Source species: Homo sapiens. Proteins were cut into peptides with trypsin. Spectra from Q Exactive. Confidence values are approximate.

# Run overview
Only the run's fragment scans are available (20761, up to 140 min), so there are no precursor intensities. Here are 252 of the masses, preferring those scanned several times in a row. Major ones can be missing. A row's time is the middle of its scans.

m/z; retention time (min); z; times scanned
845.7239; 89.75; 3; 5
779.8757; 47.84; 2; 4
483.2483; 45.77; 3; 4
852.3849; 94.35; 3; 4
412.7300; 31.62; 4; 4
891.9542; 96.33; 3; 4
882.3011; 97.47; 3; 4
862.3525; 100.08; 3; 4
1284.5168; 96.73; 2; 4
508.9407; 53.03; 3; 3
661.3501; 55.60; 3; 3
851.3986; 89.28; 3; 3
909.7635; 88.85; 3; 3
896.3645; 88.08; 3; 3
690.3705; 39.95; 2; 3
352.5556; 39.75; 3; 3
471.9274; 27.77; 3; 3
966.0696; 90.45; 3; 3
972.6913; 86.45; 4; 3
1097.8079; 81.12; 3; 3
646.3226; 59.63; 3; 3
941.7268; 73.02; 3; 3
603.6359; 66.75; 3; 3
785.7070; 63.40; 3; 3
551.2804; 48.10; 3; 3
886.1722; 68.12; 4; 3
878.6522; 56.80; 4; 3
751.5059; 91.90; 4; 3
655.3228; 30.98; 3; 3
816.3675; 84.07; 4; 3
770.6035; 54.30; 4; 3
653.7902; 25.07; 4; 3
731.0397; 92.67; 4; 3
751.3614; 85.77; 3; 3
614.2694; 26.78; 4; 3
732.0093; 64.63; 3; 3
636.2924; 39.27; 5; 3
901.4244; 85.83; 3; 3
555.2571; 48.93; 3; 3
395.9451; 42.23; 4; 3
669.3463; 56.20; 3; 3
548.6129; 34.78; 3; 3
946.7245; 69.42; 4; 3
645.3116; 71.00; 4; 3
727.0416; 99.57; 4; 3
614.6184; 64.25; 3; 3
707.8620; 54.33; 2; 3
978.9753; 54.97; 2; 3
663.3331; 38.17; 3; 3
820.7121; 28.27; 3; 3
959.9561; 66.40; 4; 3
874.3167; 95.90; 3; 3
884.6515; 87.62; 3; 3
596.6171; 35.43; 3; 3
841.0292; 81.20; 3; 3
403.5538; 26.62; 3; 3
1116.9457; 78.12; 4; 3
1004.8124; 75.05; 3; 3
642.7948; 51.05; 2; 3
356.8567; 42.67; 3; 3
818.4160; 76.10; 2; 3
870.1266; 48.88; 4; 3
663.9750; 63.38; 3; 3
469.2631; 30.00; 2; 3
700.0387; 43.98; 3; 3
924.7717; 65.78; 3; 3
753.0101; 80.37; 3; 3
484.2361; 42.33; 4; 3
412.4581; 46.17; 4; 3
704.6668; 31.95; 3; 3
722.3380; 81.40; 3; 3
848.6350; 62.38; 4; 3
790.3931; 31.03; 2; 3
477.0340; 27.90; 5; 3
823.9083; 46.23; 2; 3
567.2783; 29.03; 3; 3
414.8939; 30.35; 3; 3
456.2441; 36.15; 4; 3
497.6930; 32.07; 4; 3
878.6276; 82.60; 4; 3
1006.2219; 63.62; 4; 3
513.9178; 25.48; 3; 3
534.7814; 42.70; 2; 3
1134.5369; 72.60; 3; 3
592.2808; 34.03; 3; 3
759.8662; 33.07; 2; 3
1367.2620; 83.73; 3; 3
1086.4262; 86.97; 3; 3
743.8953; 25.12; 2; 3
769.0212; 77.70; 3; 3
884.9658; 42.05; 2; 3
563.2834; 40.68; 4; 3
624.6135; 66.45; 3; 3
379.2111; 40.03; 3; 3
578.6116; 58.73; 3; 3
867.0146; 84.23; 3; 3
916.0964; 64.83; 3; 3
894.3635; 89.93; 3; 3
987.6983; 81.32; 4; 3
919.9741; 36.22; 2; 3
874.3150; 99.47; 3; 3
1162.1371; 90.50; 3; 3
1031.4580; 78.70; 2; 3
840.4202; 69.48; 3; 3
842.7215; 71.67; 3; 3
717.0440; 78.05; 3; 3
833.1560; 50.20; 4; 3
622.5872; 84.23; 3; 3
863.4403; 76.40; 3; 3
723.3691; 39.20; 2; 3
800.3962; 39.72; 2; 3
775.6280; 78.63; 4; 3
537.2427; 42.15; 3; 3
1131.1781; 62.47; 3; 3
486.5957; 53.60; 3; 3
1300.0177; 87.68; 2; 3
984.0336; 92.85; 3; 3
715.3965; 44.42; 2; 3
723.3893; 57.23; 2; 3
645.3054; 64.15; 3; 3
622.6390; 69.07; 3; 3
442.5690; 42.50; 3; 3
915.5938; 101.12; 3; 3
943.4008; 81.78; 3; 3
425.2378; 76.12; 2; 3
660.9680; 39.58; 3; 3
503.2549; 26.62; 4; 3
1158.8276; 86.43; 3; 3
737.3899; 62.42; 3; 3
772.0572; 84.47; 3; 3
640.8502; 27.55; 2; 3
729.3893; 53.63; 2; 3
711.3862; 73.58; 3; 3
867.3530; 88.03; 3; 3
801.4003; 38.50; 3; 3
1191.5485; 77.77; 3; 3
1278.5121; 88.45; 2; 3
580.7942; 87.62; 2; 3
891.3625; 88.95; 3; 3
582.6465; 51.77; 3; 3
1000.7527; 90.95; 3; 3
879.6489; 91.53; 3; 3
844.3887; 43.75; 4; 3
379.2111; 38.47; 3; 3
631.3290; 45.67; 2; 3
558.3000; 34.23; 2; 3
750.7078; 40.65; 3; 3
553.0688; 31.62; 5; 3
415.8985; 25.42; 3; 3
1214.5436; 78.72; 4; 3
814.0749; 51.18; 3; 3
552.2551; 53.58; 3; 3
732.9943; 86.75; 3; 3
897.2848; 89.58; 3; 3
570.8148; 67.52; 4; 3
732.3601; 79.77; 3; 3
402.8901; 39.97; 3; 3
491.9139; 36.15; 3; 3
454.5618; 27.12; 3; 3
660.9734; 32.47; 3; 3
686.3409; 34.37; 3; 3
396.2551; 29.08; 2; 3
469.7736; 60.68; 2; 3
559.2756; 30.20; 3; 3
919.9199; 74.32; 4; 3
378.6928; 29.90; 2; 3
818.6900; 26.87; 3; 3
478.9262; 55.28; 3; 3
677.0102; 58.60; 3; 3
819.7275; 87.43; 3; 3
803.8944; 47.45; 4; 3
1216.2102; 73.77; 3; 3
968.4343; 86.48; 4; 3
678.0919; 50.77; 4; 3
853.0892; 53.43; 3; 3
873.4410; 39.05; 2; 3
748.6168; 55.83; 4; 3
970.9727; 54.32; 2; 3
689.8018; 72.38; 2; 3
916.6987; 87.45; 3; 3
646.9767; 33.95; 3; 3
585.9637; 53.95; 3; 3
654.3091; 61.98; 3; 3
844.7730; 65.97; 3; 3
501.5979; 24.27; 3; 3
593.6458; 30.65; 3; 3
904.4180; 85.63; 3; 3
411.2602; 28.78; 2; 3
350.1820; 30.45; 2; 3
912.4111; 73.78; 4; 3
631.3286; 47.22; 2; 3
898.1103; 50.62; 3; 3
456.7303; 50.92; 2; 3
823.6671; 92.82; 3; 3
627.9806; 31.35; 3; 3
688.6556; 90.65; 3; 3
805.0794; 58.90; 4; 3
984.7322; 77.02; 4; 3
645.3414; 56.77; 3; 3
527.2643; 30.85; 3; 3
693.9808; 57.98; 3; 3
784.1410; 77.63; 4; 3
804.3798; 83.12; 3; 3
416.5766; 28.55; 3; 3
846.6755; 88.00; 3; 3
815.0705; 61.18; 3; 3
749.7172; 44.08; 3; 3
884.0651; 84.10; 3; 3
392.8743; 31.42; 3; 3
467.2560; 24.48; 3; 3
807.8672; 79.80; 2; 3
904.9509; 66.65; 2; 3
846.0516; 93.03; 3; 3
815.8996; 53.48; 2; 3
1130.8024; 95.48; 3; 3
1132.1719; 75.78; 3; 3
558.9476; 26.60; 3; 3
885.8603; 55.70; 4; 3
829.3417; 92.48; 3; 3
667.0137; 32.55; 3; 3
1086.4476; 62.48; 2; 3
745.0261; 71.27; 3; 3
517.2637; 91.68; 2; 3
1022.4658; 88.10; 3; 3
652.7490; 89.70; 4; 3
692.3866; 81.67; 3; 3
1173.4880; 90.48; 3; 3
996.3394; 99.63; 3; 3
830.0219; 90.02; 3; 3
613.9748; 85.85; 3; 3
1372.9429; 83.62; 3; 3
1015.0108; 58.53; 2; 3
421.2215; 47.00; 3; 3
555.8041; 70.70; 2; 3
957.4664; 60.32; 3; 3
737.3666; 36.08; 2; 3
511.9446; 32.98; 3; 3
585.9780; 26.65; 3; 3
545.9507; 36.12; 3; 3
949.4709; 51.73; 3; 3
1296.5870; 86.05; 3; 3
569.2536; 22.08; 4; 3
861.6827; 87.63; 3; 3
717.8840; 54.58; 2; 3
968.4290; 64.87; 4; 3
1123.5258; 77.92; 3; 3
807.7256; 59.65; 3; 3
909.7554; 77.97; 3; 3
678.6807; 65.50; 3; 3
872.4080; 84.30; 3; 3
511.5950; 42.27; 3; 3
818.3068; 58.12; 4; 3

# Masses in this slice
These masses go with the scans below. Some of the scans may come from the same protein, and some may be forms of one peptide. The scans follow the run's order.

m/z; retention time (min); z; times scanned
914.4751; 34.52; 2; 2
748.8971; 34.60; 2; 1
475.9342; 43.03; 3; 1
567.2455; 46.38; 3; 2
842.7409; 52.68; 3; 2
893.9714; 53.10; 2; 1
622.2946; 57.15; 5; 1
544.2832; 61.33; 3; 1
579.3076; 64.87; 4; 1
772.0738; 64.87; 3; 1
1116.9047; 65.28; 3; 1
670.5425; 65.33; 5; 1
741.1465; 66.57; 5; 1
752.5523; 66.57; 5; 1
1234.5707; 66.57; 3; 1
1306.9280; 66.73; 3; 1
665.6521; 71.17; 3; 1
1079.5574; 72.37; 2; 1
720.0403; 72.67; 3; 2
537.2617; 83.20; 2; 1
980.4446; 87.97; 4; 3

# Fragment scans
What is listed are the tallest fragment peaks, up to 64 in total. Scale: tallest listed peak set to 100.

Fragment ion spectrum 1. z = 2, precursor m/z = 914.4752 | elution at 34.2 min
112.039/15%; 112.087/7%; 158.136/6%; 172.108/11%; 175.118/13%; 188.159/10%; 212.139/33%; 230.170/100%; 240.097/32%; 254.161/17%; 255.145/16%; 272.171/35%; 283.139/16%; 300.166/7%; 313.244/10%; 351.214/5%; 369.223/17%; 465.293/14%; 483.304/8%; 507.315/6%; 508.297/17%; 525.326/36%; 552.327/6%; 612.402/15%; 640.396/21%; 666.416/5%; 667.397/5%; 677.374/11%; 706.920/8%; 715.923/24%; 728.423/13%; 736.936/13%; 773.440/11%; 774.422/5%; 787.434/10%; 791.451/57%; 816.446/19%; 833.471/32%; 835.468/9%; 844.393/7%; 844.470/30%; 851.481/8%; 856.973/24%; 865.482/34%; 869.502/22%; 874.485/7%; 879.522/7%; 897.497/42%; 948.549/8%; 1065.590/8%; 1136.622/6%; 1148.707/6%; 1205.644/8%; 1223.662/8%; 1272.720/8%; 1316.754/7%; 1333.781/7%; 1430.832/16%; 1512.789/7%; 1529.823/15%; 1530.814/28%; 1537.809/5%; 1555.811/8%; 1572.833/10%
Labelled peaks:
immonium R-NH3	112.087
y1	175.118
intact tag	230.170
b2-H2O	240.097
y2-H2O	254.161
y2-NH3	255.145
y2	272.171
int(QPG)	283.139
int(PRP)	351.214
y4-H2O	507.315
y4-NH3	508.297
y4	525.326
int(PGQK(+229.16))	640.396
y12-H3PO4 2+	736.936
y8-H3PO4	833.471
precursor-H3PO4 2+	865.482
a6	869.502
b6	897.497
b8	1065.590
b9	1136.622
b10-H3PO4	1205.644
Potential peptides:
- (+42.01)-SQPGQK(+229.16)PAAS(+79.97)PRPR - near certain

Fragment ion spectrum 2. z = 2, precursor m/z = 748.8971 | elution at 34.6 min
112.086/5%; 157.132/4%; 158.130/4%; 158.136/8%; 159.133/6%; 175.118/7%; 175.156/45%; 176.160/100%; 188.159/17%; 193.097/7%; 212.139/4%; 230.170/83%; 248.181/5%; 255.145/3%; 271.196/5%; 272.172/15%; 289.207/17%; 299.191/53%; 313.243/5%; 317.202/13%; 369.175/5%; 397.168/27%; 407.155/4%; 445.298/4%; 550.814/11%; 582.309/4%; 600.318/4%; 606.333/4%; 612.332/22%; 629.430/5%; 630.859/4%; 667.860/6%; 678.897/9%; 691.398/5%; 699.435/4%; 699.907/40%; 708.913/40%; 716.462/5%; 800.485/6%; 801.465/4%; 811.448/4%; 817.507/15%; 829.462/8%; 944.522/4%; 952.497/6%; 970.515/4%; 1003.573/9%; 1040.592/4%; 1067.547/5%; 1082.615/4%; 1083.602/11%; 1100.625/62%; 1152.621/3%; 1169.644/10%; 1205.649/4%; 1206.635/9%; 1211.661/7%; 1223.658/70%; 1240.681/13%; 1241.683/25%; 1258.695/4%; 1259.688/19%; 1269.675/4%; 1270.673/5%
Labelled peaks:
immonium R-NH3	112.086
y1	175.118
intact tag	230.170
y2-NH3	255.145
y2	272.172
a1	369.175
b1	397.168
y8 2+	550.814
b4-H3PO4	582.309
y3	629.430
y4-NH3	699.435
precursor-H3PO4 2+	699.907
y4	716.462
y5-NH3	800.485
y5	817.507
int(PGETSK(+229.16))	829.462
y7	1003.573
y8-H2O	1082.615
y8-NH3	1083.602
y8	1100.625
Potential peptides:
- (+229.16)-S(+79.97)PGETSK(+229.16)PR - near certain

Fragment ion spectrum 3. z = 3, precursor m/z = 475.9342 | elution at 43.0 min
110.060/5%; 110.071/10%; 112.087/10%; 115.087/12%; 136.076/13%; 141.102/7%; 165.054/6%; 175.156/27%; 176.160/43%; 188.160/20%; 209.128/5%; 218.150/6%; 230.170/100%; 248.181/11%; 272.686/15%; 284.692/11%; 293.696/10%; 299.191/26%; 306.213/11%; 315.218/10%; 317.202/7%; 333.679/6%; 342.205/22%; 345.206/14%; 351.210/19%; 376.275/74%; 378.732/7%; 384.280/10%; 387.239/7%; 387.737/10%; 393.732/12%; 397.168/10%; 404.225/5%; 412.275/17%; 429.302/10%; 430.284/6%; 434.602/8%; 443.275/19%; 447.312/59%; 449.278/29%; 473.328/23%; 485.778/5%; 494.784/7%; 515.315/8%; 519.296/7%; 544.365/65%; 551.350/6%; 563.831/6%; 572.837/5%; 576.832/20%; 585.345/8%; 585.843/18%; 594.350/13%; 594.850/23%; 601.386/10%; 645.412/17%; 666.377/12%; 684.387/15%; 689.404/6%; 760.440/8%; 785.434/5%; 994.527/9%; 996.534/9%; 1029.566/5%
Labelled peaks:
immonium R-NH3	112.087
intact tag	230.170
y3 2+	272.686
b3-H3PO4 2+	284.692
b3 2+	333.679
b4-H3PO4 2+	342.205
y1	376.275
b1	397.168
b2-H3PO4	412.275
y2-H2O	429.302
y2-NH3	430.284
precursor-H3PO4 3+	443.275
y2	447.312
y7 2+	515.315
y3	544.365
y4	645.412
y5	760.440
Potential peptides:
- (+229.16)-S(+79.97)IRDTPAK(+229.16) - near certain

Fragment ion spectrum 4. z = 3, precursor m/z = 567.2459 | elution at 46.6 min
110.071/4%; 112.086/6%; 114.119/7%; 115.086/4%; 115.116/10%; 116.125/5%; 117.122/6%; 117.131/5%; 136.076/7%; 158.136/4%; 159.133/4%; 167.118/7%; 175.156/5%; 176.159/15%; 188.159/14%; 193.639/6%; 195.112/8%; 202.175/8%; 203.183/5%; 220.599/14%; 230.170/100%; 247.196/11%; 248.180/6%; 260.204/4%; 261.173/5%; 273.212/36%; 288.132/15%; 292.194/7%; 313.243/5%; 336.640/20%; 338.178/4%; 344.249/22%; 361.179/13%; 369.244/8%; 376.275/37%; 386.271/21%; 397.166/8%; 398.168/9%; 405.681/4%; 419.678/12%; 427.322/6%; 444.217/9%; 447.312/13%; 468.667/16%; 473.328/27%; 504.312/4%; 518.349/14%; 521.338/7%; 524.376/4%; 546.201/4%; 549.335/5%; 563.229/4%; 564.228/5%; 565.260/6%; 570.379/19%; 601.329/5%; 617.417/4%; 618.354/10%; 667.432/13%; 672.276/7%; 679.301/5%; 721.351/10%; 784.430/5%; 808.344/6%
Labelled peaks: no ion series assigned
Potential peptides: no reliable match

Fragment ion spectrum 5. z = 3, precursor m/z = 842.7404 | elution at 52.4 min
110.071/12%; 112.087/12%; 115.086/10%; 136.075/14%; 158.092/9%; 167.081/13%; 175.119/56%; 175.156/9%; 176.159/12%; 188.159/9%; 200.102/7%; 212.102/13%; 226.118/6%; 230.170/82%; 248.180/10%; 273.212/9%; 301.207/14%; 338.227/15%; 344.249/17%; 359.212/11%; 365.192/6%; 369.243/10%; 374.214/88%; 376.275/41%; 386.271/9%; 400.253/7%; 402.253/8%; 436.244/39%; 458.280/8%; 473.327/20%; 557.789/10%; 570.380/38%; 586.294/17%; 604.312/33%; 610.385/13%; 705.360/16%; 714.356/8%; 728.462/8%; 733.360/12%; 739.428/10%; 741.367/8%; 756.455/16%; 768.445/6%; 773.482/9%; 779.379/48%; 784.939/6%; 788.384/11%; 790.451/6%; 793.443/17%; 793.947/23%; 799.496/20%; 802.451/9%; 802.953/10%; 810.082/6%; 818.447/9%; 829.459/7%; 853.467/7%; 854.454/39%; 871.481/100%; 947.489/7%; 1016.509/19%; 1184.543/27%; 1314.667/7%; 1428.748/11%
Labelled peaks:
immonium R-NH3	112.087
immonium Y	136.075
y1-NH3	158.092
y1	175.119
int(AQ)	200.102
int(PN)	212.102
int(PQ)	226.118
intact tag	230.170
y3	374.214
b1	386.271
b5 2+	436.244
y9 2+	557.789
y5	586.294
b3-NH3	610.385
a4	728.462
y6	733.360
b4-NH3	739.428
int(PQRFPN(+0.98))	741.367
b4	756.455
y13-H3PO4 2+	779.379
precursor-H3PO4 3+	810.082
b5-H2O	853.467
b5-NH3	854.454
b5	871.481
b9-H3PO4	1314.667
Potential peptides:
- (+229.16)-RLQEDPNYS(+79.97)PQRFPN(+0.98)AQR - very likely

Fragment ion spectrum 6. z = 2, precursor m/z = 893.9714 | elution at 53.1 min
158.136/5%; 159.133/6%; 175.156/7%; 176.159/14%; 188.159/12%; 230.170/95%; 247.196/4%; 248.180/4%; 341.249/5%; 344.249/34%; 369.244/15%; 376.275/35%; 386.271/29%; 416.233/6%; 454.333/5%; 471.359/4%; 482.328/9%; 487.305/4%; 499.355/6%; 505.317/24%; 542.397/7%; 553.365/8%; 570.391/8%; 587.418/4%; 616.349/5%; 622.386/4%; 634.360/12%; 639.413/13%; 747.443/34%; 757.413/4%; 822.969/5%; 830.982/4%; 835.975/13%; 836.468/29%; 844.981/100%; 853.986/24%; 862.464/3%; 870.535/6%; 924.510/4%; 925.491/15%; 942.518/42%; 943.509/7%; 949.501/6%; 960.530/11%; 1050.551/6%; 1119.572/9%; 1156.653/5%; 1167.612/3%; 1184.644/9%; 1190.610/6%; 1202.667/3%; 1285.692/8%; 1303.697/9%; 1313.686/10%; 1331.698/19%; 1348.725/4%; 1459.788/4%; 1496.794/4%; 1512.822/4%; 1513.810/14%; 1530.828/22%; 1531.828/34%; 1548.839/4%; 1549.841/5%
Labelled peaks:
intact tag	230.170
y1	376.275
b1	386.271
a2	471.359
b2-NH3	482.328
y2-H2O	487.305
b2	499.355
y2	505.317
a3	542.397
b3-NH3	553.365
b3	570.391
y3-H2O	616.349
y3	634.360
b4-H3PO4	639.413
y4	747.443
precursor-H3PO4 2+	844.981
y5	862.464
b7-H3PO4	942.518
y6	949.501
y7	1050.551
y8-H3PO4	1119.572
b9-H3PO4	1184.644
y9-H3PO4	1190.610
y10-H3PO4	1303.697
b10-H3PO4	1313.686
Potential peptides:
- (+229.16)-RLAS(+79.97)TSDIEEK(+229.16) - very likely

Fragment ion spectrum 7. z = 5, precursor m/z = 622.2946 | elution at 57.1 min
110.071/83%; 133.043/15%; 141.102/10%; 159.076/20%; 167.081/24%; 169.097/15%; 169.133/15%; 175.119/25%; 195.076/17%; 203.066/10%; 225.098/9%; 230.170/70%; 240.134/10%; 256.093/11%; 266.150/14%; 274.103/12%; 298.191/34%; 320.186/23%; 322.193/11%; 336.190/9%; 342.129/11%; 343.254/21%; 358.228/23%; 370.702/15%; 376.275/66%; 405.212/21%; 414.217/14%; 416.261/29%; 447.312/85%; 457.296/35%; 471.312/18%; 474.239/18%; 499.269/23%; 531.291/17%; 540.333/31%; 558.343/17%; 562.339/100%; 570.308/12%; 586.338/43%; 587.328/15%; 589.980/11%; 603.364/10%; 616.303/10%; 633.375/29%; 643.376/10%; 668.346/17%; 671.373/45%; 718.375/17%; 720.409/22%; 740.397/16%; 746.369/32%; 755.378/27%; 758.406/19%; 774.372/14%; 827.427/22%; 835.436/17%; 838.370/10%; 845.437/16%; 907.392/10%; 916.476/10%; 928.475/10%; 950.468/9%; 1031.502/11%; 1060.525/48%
Labelled peaks:
immonium H	110.071
immonium C(cam)	133.043
y1	175.119
intact tag	230.170
y4 2+	266.150
b1	343.254
y3	416.261
b2	457.296
y4	531.291
a3	558.343
b3	586.338
y5	668.346
a4	718.375
b4	746.369
y6	755.378
b6-H3PO4	928.475
y9	1060.525
Potential peptides:
- (+229.16)-LNEC(+57.02)IS(+79.97)PVANEM(+15.99)NHLPAHSHDLQR - very likely

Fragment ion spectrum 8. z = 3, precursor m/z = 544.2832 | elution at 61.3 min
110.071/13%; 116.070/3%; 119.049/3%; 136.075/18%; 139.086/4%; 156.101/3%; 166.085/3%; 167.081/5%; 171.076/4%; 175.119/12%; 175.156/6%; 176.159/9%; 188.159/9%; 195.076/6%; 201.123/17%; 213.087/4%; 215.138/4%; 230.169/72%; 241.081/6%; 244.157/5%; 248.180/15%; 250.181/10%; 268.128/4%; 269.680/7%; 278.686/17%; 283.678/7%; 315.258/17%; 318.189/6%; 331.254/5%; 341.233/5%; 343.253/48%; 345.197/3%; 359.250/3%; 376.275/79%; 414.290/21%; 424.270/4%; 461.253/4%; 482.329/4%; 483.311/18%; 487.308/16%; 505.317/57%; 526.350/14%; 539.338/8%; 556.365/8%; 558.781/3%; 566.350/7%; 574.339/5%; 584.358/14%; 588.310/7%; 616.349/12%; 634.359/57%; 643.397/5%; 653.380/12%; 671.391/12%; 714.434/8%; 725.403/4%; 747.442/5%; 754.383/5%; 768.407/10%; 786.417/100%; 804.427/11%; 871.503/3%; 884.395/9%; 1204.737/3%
Relative to scan 6, this peptide measures about 156.10 Da lighter. Recurring here: that scan's y1, y2, y3 and y4. Moved by the same mass: that scan's b2 to 343.253 (b1 here), b3 to 414.290 (b2 here).
Labelled peaks:
intact tag	230.169
y2-H2O 2+	244.157
a1	315.258
b1	343.253
y1-NH3	359.250
y1	376.275
b2	414.290
b3-H3PO4	483.311
y2-H2O	487.308
y2	505.317
b4-H3PO4	584.358
y3-H2O	616.349
y3	634.359
b5-H3PO4	671.391
y4	747.442
b6-H3PO4	786.417
b6	884.395
Potential peptides:
- (+229.16)-LAS(+79.97)TSDIEEK(+229.16) - likely
- (+229.16)-LAST(+79.97)SDIEEK(+229.16) - long shot
- (+229.16)-LASTS(+79.97)DIEEK(+229.16) - long shot

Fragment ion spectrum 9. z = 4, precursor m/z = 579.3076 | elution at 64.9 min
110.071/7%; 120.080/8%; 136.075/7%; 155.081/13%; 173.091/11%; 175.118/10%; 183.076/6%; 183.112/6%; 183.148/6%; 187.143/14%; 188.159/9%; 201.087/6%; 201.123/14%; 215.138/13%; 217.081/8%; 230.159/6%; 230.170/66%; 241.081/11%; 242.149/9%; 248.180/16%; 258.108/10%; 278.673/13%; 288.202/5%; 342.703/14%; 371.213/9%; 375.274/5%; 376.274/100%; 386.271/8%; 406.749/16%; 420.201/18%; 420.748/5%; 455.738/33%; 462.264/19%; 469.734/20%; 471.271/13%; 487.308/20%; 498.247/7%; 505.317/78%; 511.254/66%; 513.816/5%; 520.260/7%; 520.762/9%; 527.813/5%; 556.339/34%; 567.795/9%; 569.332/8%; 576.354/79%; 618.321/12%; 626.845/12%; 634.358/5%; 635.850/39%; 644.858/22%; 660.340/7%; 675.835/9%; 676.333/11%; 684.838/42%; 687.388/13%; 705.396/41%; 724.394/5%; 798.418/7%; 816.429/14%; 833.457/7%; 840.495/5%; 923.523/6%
Labelled peaks:
int(EA-CO)	173.091
int(EA-H2O)	183.076
int(VT-H2O)	183.112
int(TL-CO)	187.143
int(EA)	201.087
int(VT)	201.123
int(TL)	215.138
int(TD)	217.081
intact tag	230.170
int(LQ)	242.149
int(QE)	258.108
b3-H3PO4 2+	278.673
b4-H3PO4 2+	342.703
b5-H3PO4 2+	371.213
y1	376.274
b1	386.271
b5 2+	420.201
b6-H3PO4 2+	420.748
b6 2+	469.734
b7-H3PO4 2+	471.271
y2-H2O	487.308
y2	505.317
b7-H2O 2+	511.254
b7 2+	520.260
b8-H3PO4 2+	527.813
b3-H3PO4	556.339
b8-H2O 2+	567.795
y3	576.354
b9-H2O 2+	618.321
b10-H3PO4 2+	635.850
b10-H2O 2+	675.835
b10-H2O 2+ 13C	676.333
b10 2+	684.838
y4-H2O	687.388
y4	705.396
y5-NH3	816.429
y5	833.457
b6-H3PO4	840.495
Potential peptides:
- (+229.16)-RST(+79.97)QGVTLTDLQEAEK(+229.16) - toss-up
- (+229.16)-RS(+79.97)TQGVTLTDLQEAEK(+229.16) - toss-up

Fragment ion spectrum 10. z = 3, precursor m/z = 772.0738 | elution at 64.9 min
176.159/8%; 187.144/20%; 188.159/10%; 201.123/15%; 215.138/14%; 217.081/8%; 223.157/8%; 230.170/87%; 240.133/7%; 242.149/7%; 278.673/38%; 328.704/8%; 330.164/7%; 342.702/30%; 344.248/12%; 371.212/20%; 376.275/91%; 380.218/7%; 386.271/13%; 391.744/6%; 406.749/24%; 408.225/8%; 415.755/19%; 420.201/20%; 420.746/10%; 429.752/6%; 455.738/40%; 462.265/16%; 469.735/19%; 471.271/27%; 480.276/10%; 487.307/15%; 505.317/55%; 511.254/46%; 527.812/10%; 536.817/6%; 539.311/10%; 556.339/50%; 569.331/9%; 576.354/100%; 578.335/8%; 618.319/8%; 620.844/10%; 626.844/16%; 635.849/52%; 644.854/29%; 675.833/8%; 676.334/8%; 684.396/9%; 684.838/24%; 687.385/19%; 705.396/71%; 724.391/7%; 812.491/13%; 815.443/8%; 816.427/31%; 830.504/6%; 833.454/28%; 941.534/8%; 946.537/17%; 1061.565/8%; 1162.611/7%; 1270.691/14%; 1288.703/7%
Labelled peaks:
int(TL-CO)	187.144
int(VT)	201.123
int(TL)	215.138
int(TD)	217.081
intact tag	230.170
int(LQ)	242.149
b3-H3PO4 2+	278.673
int(LTD)	330.164
b4-H3PO4 2+	342.702
b5-H3PO4 2+	371.212
y1	376.275
b1	386.271
y5-H2O 2+	408.225
b5 2+	420.201
b6-H3PO4 2+	420.746
b6 2+	469.735
b7-H3PO4 2+	471.271
y2-H2O	487.307
y2	505.317
b7-H2O 2+	511.254
b8-H3PO4 2+	527.812
b3-H3PO4	556.339
y3	576.354
b9-H3PO4 2+	578.335
b9-H2O 2+	618.319
b10-H3PO4 2+	635.849
b10-H2O 2+	675.833
b10-H2O 2+ 13C	676.334
b4-H3PO4	684.396
b10 2+	684.838
y4-H2O	687.385
y4	705.396
y5-H2O	815.443
y5-NH3	816.427
y5	833.454
b7-H3PO4	941.534
y6	946.537
y7	1061.565
y8	1162.611
b10-H3PO4	1270.691
Potential peptides:
- (+229.16)-RST(+79.97)QGVTLTDLQEAEK(+229.16) - likely
- (+229.16)-RS(+79.97)TQGVTLTDLQEAEK(+229.16) - long shot

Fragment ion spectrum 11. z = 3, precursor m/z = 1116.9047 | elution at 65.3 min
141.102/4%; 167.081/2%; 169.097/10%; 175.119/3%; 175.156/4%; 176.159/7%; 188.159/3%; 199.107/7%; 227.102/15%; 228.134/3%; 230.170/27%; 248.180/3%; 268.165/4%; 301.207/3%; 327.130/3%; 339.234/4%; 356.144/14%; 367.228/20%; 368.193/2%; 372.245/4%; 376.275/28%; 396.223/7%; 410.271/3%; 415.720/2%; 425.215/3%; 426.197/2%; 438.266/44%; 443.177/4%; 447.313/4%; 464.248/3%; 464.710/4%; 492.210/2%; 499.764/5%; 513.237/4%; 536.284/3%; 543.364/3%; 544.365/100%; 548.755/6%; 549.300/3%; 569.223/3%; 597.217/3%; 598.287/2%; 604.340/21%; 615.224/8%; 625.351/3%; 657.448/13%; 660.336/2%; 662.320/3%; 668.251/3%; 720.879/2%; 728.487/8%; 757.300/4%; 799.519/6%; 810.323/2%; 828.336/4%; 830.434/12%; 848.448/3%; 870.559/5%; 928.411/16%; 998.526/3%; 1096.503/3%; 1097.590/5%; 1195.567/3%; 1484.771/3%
Labelled peaks:
int(AP-CO)	141.102
int(AP)	169.097
int(PE-CO)	199.107
int(PE)	227.102
int(VQ)	228.134
intact tag	230.170
b3 2+	268.165
a1	339.234
int(PEE)	356.144
b1	367.228
y1	376.275
int(PAVQ)	396.223
a2	410.271
b6-H3PO4 2+	415.720
b2	438.266
int(PEES)	443.177
y2	447.313
b7-H3PO4 2+	464.248
b6 2+	464.710
b8-H3PO4 2+	499.764
b7 2+	513.237
y3	544.365
b8 2+	548.755
b9-H3PO4 2+	549.300
b9 2+	598.287
b4-H3PO4	604.340
int(PEESGD)	615.224
y4	657.448
b10 2+	662.320
b13-H3PO4 2+	720.879
y5	728.487
y6	799.519
b6-H3PO4	830.434
y7	870.559
b6	928.411
b8-H3PO4	998.526
b8	1096.503
b9-H3PO4	1097.590
b9	1195.567
y13	1484.771
Potential peptides:
- (+229.16)-HAPS(+79.97)PEPAVQGTGVAGVPEESGDAAAIPAK(+229.16) - near certain

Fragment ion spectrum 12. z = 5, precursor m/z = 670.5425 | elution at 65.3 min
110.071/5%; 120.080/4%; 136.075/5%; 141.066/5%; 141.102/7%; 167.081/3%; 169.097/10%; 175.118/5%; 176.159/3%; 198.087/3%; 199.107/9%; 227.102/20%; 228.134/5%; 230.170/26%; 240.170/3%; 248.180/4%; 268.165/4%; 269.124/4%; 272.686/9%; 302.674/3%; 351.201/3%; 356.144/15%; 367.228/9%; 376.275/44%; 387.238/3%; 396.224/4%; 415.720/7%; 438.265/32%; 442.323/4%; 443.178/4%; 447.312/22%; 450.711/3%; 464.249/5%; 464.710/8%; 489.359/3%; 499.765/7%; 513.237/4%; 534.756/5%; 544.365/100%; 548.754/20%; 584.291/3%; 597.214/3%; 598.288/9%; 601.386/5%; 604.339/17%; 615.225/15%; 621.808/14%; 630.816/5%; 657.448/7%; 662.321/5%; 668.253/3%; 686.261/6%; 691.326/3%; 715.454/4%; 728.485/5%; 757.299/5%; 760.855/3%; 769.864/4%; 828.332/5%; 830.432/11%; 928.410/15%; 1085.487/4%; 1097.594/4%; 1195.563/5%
The same neutral mass as scan 11, at another charge and at about the same time. Shared peaks include scan 11's b9, b9 2+, b10 2+, y1, y2, y3, y4 and y5.
Labelled peaks:
immonium H	110.071
int(AP-CO)	141.102
int(AP)	169.097
int(PE-CO)	199.107
int(PE)	227.102
int(VQ)	228.134
intact tag	230.170
b3 2+	268.165
y3 2+	272.686
b4-H3PO4 2+	302.674
b5-H3PO4 2+	351.201
int(PEE)	356.144
b1	367.228
y1	376.275
int(PAVQ)	396.224
b6-H3PO4 2+	415.720
b2	438.265
int(PEES)	443.178
y2	447.312
b7-H3PO4 2+	464.249
b6 2+	464.710
b8-H3PO4 2+	499.765
b7 2+	513.237
y3	544.365
b8 2+	548.754
b9 2+	598.288
b4-H3PO4	604.339
int(PEESGD)	615.225
y4	657.448
b10 2+	662.321
y5	728.485
b13-H2O 2+	760.855
b13 2+	769.864
b6-H3PO4	830.432
b6	928.410
b9-H3PO4	1097.594
b9	1195.563
Potential peptides:
- (+229.16)-HAPS(+79.97)PEPAVQGTGVAGVPEESGDAAAIPAK(+229.16) - near certain

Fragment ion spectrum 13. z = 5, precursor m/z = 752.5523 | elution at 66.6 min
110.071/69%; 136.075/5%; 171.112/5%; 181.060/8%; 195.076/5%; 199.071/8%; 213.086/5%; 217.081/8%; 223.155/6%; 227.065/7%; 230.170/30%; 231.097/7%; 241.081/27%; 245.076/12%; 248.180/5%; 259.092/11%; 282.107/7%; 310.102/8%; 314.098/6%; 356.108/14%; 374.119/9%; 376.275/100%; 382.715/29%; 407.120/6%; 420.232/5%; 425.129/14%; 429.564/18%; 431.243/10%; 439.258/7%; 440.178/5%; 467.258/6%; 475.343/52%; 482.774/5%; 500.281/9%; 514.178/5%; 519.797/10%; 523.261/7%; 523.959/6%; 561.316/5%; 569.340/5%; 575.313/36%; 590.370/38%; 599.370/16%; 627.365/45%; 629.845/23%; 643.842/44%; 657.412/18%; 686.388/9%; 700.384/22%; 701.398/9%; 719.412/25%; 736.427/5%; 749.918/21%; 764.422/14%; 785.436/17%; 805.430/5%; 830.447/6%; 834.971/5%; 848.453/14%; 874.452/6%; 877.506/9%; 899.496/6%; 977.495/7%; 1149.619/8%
Labelled peaks:
immonium H	110.071
int(VA)	171.112
int(ED-CO)	217.081
int(ED-H2O)	227.065
intact tag	230.170
int(EE-CO)	231.097
int(EE-H2O)	241.081
int(ED)	245.076
int(EE)	259.092
int(EED-H2O)	356.108
int(EED)	374.119
y1	376.275
b6 2+	382.715
b11 3+	429.564
b3	431.243
b7 2+	439.258
b12 3+	467.258
y2	475.343
b8 2+	482.774
b13 3+	500.281
b14 3+	523.959
b10 2+	575.313
y3	590.370
a5	599.370
b5	627.365
b11 2+	643.842
b12 2+	700.384
y4-H2O	701.398
y4	719.412
a6	736.427
b13 2+	749.918
b6	764.422
b14 2+	785.436
y5-H2O	830.447
b15 2+	834.971
y5	848.453
b7	877.506
b16 2+	899.496
y6	977.495
b10	1149.619
Potential peptides:
- (+229.16)-GSGPVHISGQHLVAVEEDAES(+79.97)EDEEEEDVK(+229.16) - near certain

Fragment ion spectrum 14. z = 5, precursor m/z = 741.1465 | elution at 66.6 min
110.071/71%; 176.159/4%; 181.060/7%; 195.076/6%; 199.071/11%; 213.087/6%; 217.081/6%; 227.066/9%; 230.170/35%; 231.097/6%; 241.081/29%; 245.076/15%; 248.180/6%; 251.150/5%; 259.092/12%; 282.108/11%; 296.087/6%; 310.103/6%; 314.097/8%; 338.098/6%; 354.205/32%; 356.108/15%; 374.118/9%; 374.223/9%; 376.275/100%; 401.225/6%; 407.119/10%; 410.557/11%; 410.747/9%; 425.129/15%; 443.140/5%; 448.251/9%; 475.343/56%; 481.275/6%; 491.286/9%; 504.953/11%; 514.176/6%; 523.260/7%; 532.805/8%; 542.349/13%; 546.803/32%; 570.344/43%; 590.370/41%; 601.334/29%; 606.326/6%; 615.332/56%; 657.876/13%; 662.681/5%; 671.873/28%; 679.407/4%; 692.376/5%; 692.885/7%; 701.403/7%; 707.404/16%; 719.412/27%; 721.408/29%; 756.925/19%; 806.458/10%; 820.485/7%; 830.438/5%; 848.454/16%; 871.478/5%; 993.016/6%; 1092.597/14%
Compared with scan 13, the neutral mass is about 57.03 Da lighter. Shared peaks include scan 13's y1, y2, y3, y4 and y5. Shifted by that mass, divided by the ion's charge: that scan's b3 to 374.223 (b2 here), b5 to 570.344 (b4 here), b6 to 707.404 (b5 here), b6 2+ to 354.205 (b5 2+ here), b7 to 820.485 (b6 here).
Labelled peaks:
immonium H	110.071
int(ED-CO)	217.081
int(ED-H2O)	227.066
intact tag	230.170
int(EE-CO)	231.097
int(EE-H2O)	241.081
int(ED)	245.076
int(HI)	251.150
int(EE)	259.092
b5 2+	354.205
int(EED-H2O)	356.108
int(EED)	374.118
b2	374.223
y1	376.275
b10 3+	410.557
b6 2+	410.747
b11 3+	448.251
y2	475.343
b12 3+	481.275
b13 3+	504.953
a4	542.349
b9 2+	546.803
b4	570.344
y3	590.370
b10-H2O 2+	606.326
b10 2+	615.332
b11 2+	671.873
a5	679.407
y4-H2O	701.403
b5	707.404
y4	719.412
b12 2+	721.408
b13 2+	756.925
b14 2+	806.458
b6	820.485
y5-H2O	830.438
y5	848.454
b17 2+	993.016
b9	1092.597
Potential peptides:
- (+229.16)-SGPVHISGQHLVAVEEDAES(+79.97)EDEEEEDVK(+229.16) - near certain

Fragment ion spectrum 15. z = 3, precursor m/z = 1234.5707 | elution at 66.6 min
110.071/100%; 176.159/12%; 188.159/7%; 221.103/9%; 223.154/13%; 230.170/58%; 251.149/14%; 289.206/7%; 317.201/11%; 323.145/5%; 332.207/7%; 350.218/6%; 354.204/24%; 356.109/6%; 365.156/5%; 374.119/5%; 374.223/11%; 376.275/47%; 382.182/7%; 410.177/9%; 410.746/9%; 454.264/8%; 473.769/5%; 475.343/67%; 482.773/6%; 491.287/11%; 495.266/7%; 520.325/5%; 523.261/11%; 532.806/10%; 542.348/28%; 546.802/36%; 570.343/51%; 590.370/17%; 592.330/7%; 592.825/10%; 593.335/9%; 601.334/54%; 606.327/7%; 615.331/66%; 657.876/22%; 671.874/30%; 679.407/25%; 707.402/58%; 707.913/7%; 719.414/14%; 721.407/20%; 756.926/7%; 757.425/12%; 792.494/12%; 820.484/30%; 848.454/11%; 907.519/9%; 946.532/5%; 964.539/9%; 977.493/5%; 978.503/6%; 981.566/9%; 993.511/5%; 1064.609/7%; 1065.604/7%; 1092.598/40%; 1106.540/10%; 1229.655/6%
Same neutral mass as scan 14, at another charge and at about the same time. Shared peaks include that scan's b11 2+, b12 2+, b13 2+, y1, y2, y3, y4 and y5.
Labelled peaks:
immonium H	110.071
int(HI-CO)	223.154
intact tag	230.170
int(HI)	251.149
a1	289.206
b1	317.201
int(GQH)	323.145
int(VHI)	350.218
b5 2+	354.204
int(EED-H2O)	356.109
int(EED)	374.119
b2	374.223
y1	376.275
int(SGQH)	410.177
b6 2+	410.746
b7 2+	454.264
b8-H2O 2+	473.769
y2	475.343
b8 2+	482.773
a4	542.348
b9 2+	546.802
b4	570.343
y3	590.370
b10-H2O 2+	606.327
b10 2+	615.331
b11 2+	671.874
a5	679.407
b5	707.402
y4	719.414
b12 2+	721.407
b13 2+	756.926
b13 2+ 13C	757.425
a6	792.494
b6	820.484
y5	848.454
b7	907.519
b8-H2O	946.532
b8	964.539
y6	977.493
y6 13C	978.503
a9	1064.609
a9 13C	1065.604
b9	1092.598
y7	1106.540
b10	1229.655
Potential peptides:
- (+229.16)-SGPVHISGQHLVAVEEDAES(+79.97)EDEEEEDVK(+229.16) - near certain

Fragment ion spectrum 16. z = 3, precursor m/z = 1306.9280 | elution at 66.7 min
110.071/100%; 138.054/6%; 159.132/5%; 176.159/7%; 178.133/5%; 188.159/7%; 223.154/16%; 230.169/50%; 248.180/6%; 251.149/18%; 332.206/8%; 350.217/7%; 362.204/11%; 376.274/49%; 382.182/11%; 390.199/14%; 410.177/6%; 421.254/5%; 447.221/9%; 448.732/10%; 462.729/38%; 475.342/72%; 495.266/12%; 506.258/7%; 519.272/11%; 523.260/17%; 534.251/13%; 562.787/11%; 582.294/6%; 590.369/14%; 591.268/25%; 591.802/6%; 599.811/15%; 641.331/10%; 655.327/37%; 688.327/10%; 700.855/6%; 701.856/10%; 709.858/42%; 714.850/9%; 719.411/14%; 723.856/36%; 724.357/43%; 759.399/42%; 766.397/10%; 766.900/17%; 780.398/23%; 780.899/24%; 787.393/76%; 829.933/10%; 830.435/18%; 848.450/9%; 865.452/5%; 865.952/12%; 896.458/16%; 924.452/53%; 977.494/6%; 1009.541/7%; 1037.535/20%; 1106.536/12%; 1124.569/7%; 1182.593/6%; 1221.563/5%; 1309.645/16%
Compared with scan 13, the neutral mass is about 160.04 Da heavier. The peaks in common include that scan's y1, y2, y3, y4, y5 and y6. Shifted by that mass, divided by the ion's charge: that scan's b3 to 591.268 (b4 here), b5 to 787.393 (b6 here), b6 to 924.452 (b7 here), b6 2+ to 462.729 (b7 2+ here), b7 to 1037.535 (b8 here).
Labelled peaks:
immonium H	110.071
int(HI-CO)	223.154
intact tag	230.169
int(HI)	251.149
int(VHI)	350.217
a1	362.204
y1	376.274
b1	390.199
int(SGQH)	410.177
int(HLVA)	421.254
b2	447.221
b7 2+	462.729
y2	475.342
a3	506.258
b8 2+	519.272
b3	534.251
b9 2+	562.787
b10-H2O 2+	582.294
y3	590.369
b4	591.268
b11 2+	655.327
b5	688.327
b12-H2O 2+	714.850
y4	719.411
b12 2+	723.856
b12 2+ 13C	724.357
a6	759.399
b13 2+	780.398
b13 2+ 13C	780.899
b6	787.393
b14 2+	829.933
y5-H2O	830.435
y5	848.450
b15 2+	865.452
a7	896.458
b7	924.452
y6	977.494
a8	1009.541
b8	1037.535
y7	1106.536
b9	1124.569
y8	1221.563
b11	1309.645
Potential peptides:
- (+229.16)-C(+57.02)GSGPVHISGQHLVAVEEDAES(+79.97)EDEEEEDVK(+229.16) - near certain

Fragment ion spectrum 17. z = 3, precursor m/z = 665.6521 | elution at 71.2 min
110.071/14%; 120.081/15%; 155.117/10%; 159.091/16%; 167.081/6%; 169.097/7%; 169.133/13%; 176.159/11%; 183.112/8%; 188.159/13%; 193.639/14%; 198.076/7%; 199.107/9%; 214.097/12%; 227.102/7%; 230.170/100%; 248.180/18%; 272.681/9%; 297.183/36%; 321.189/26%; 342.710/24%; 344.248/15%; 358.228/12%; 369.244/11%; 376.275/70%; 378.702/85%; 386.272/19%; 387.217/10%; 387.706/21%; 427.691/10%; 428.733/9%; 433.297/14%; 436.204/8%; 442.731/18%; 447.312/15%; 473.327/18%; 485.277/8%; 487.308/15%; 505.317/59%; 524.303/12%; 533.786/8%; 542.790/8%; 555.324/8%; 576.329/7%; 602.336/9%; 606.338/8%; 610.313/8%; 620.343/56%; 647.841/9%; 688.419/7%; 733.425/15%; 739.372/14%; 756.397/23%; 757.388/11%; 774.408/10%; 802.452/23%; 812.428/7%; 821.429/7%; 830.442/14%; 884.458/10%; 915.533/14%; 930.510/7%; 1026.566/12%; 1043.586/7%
Labelled peaks:
immonium W	159.091
b1 2+	193.639
intact tag	230.170
b3-H3PO4 2+	321.189
y1	376.275
b4-H3PO4 2+	378.702
b1	386.272
b4 2+	427.691
b5-H3PO4 2+	442.731
y2-H2O	487.308
y2	505.317
b2-NH3	555.324
y3-H2O	602.336
y3	620.343
y4	733.425
b4-H3PO4	756.397
y5-H3PO4	802.452
b5-H3PO4	884.458
y6-H3PO4	915.533
y7-H3PO4	1043.586
Potential peptides:
- (+229.16)-RWS(+79.97)DQLS(+79.97)LDEK(+229.16) - near certain

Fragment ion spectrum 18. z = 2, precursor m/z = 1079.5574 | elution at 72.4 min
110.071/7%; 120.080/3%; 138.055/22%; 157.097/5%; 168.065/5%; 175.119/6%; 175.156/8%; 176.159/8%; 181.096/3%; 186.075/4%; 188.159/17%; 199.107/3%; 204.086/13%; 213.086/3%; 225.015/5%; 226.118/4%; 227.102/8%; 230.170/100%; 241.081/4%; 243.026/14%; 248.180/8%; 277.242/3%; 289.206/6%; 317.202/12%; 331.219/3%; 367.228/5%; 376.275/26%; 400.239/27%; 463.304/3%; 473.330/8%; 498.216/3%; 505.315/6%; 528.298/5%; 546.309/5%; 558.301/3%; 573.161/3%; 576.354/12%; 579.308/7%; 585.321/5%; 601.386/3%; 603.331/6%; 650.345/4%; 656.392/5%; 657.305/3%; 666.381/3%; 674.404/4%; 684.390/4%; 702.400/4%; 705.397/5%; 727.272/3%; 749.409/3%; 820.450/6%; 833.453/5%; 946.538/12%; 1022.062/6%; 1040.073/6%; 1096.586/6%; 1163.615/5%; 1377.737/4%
Labelled peaks:
intact tag	230.170
a1	289.206
b1	317.202
y1	376.275
b2-H2O	400.239
y2	505.315
b3-H2O	528.298
b3	546.309
y3	576.354
b4-H2O	585.321
b4	603.331
a5	674.404
b5-H2O	684.390
b5	702.400
y4	705.397
y5	833.453
y6	946.538
Potential peptides:
- (+229.16)-STQGVT(+79.97)LTDLQEAEK(+229.16) - likely
- (+229.16)-STQGVTLT(+79.97)DLQEAEK(+229.16) - long shot

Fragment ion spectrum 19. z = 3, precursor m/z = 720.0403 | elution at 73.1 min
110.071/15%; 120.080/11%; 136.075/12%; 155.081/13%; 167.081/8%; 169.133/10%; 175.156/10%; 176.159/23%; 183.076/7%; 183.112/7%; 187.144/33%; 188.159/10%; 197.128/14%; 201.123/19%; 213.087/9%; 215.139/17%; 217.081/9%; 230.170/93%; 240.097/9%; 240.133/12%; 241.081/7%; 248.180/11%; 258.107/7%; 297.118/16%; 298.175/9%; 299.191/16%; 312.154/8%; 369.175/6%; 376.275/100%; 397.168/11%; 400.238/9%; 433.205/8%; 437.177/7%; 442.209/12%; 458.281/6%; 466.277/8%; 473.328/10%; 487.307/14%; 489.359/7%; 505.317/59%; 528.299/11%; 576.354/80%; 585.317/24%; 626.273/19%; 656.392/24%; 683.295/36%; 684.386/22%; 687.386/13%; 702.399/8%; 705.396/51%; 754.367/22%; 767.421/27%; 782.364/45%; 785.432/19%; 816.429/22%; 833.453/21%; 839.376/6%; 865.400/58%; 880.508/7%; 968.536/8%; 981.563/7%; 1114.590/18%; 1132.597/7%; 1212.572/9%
Labelled peaks:
int(VT-H2O)	183.112
int(TL-CO)	187.144
int(TL-H2O)	197.128
int(VT)	201.123
int(TL)	215.139
int(TD)	217.081
intact tag	230.170
int(QE-H2O)	240.097
int(QE)	258.107
a1	369.175
y1	376.275
b1	397.168
b2-H3PO4	400.238
y2-H2O	487.307
y2	505.317
b3-H3PO4	528.299
y3	576.354
b4-H3PO4	585.317
b3	626.273
b4	683.295
b5-H3PO4	684.386
precursor-H3PO4 3+	687.386
y4	705.396
a5	754.367
b5	782.364
b6-H3PO4	785.432
y5-NH3	816.429
y5	833.453
b6-H2O	865.400
b9-H3PO4	1114.590
b9	1212.572
Potential peptides:
- (+229.16)-S(+79.97)TQGVTLTDLQEAEK(+229.16) - very likely

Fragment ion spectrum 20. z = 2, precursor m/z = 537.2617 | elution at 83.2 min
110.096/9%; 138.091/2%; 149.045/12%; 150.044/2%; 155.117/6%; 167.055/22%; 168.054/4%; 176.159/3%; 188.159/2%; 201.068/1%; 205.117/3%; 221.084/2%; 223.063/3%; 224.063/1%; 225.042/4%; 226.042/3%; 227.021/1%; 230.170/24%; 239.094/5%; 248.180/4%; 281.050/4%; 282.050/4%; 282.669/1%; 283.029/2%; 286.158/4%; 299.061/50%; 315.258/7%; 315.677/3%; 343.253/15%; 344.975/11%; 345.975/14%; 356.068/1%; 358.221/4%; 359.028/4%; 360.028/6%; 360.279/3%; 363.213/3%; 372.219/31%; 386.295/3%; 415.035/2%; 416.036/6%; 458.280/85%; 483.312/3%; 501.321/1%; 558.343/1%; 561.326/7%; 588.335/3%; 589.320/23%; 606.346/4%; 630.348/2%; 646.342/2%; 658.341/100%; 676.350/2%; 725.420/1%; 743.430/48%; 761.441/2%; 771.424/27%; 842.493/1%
Labelled peaks:
y2	205.117
intact tag	230.170
a1	315.258
b1	343.253
b2	458.280
a3	561.326
b3	589.320
b4-H3PO4	658.341
b5-H3PO4	771.424
Potential peptides:
- (+229.16)-LDMS(+79.97)LVS - very likely
- (+229.16)-LDMSLVS(+79.97) - long shot

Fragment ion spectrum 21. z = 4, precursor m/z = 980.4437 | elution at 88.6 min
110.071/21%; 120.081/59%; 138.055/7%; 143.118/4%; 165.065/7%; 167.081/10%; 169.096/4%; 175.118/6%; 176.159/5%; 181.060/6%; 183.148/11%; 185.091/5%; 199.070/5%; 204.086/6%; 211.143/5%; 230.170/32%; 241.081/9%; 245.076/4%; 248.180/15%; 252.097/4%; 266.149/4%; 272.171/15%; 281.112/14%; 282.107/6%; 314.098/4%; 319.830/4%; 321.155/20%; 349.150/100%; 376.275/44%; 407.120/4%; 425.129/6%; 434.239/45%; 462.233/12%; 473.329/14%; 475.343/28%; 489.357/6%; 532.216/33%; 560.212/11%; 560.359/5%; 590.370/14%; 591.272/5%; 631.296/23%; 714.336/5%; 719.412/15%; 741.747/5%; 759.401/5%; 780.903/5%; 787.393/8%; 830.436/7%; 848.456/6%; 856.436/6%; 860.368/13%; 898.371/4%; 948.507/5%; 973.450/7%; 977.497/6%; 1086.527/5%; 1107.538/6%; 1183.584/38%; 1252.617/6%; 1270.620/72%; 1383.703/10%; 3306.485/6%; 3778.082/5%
The same neutral mass as scan 16, at another charge, but 22 min later. A modification may sit on another residue here, which would move the fragments between the two sites. The peaks in common include scan 16's b4, b6, y1, y2, y3, y4, y5 and y6.
Labelled peaks:
immonium H	110.071
intact tag	230.170
y1	376.275
y2	475.343
y3	590.370
b4	591.272
y4	719.412
a6	759.401
b6	787.393
y5-H2O	830.436
y5	848.456
y6	977.497
Potential peptides:
- (+229.16)-C(+57.02)GSGPVHIS(+79.97)GQHLVAVEEDAESEDEEEEDVK(+229.16) - likely
- (+229.16)-C(+57.02)GSGPVHISGQHLVAVEEDAES(+79.97)EDEEEEDVK(+229.16) - long shot

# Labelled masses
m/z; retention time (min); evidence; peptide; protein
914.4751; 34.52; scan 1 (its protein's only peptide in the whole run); (+42.01)-SQPGQK(+229.16)PAAS(+79.97)PRPR; CAST (rests on one peptide)
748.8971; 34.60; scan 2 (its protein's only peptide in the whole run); (+229.16)-S(+79.97)PGETSK(+229.16)PR; NSFL1C (rests on one peptide)
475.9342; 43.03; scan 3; (+229.16)-S(+79.97)IRDTPAK(+229.16); NPM1
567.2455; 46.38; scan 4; unlabelled; -
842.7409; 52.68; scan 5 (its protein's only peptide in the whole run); (+229.16)-RLQEDPNYS(+79.97)PQRFPN(+0.98)AQR; BAG6 (rests on one peptide)
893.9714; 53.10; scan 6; (+229.16)-RLAS(+79.97)TSDIEEK(+229.16); PPP1R12A
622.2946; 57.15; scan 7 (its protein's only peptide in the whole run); (+229.16)-LNEC(+57.02)IS(+79.97)PVANEM(+15.99)NHLPAHSHDLQR; SP100 (rests on one peptide)
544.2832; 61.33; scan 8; (+229.16)-LAS(+79.97)TSDIEEK(+229.16) (site uncertain); PPP1R12A
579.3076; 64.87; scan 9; (+229.16)-RST(+79.97)QGVTLTDLQEAEK(+229.16) (site uncertain); PPP1R12A
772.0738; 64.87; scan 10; (+229.16)-RST(+79.97)QGVTLTDLQEAEK(+229.16) (site uncertain); PPP1R12A
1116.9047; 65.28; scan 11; (+229.16)-HAPS(+79.97)PEPAVQGTGVAGVPEESGDAAAIPAK(+229.16); UNG
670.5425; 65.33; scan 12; (+229.16)-HAPS(+79.97)PEPAVQGTGVAGVPEESGDAAAIPAK(+229.16); UNG
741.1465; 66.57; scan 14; (+229.16)-SGPVHISGQHLVAVEEDAES(+79.97)EDEEEEDVK(+229.16); NPM1
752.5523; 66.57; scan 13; (+229.16)-GSGPVHISGQHLVAVEEDAES(+79.97)EDEEEEDVK(+229.16); NPM1
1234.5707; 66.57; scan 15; (+229.16)-SGPVHISGQHLVAVEEDAES(+79.97)EDEEEEDVK(+229.16); NPM1
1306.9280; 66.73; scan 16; (+229.16)-C(+57.02)GSGPVHISGQHLVAVEEDAES(+79.97)EDEEEEDVK(+229.16); NPM1
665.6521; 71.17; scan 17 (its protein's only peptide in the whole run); (+229.16)-RWS(+79.97)DQLS(+79.97)LDEK(+229.16); WDFY3 (rests on one peptide)
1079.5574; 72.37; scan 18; (+229.16)-STQGVT(+79.97)LTDLQEAEK(+229.16) (site uncertain); PPP1R12A
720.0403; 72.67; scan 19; (+229.16)-S(+79.97)TQGVTLTDLQEAEK(+229.16); PPP1R12A
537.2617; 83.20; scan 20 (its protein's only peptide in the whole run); (+229.16)-LDMS(+79.97)LVS (site uncertain); CENPO (rests on one peptide)
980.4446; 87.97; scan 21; (+229.16)-C(+57.02)GSGPVHIS(+79.97)GQHLVAVEEDAESEDEEEEDVK(+229.16) (site uncertain); NPM1

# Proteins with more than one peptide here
- Scans 3, 13, 14, 15, 16 and 21: 4 peptides of Nucleophosmin (NPM1, P06748). These scans cover residues 104-134 and 195-202 of its 294 residues.
- Scans 6, 8, 9, 10, 18 and 19: 4 peptides of Protein phosphatase 1 regulatory subunit 12A (PPP1R12A, O14974). These scans cover residues 504-514 and 694-709 of its 1030 residues.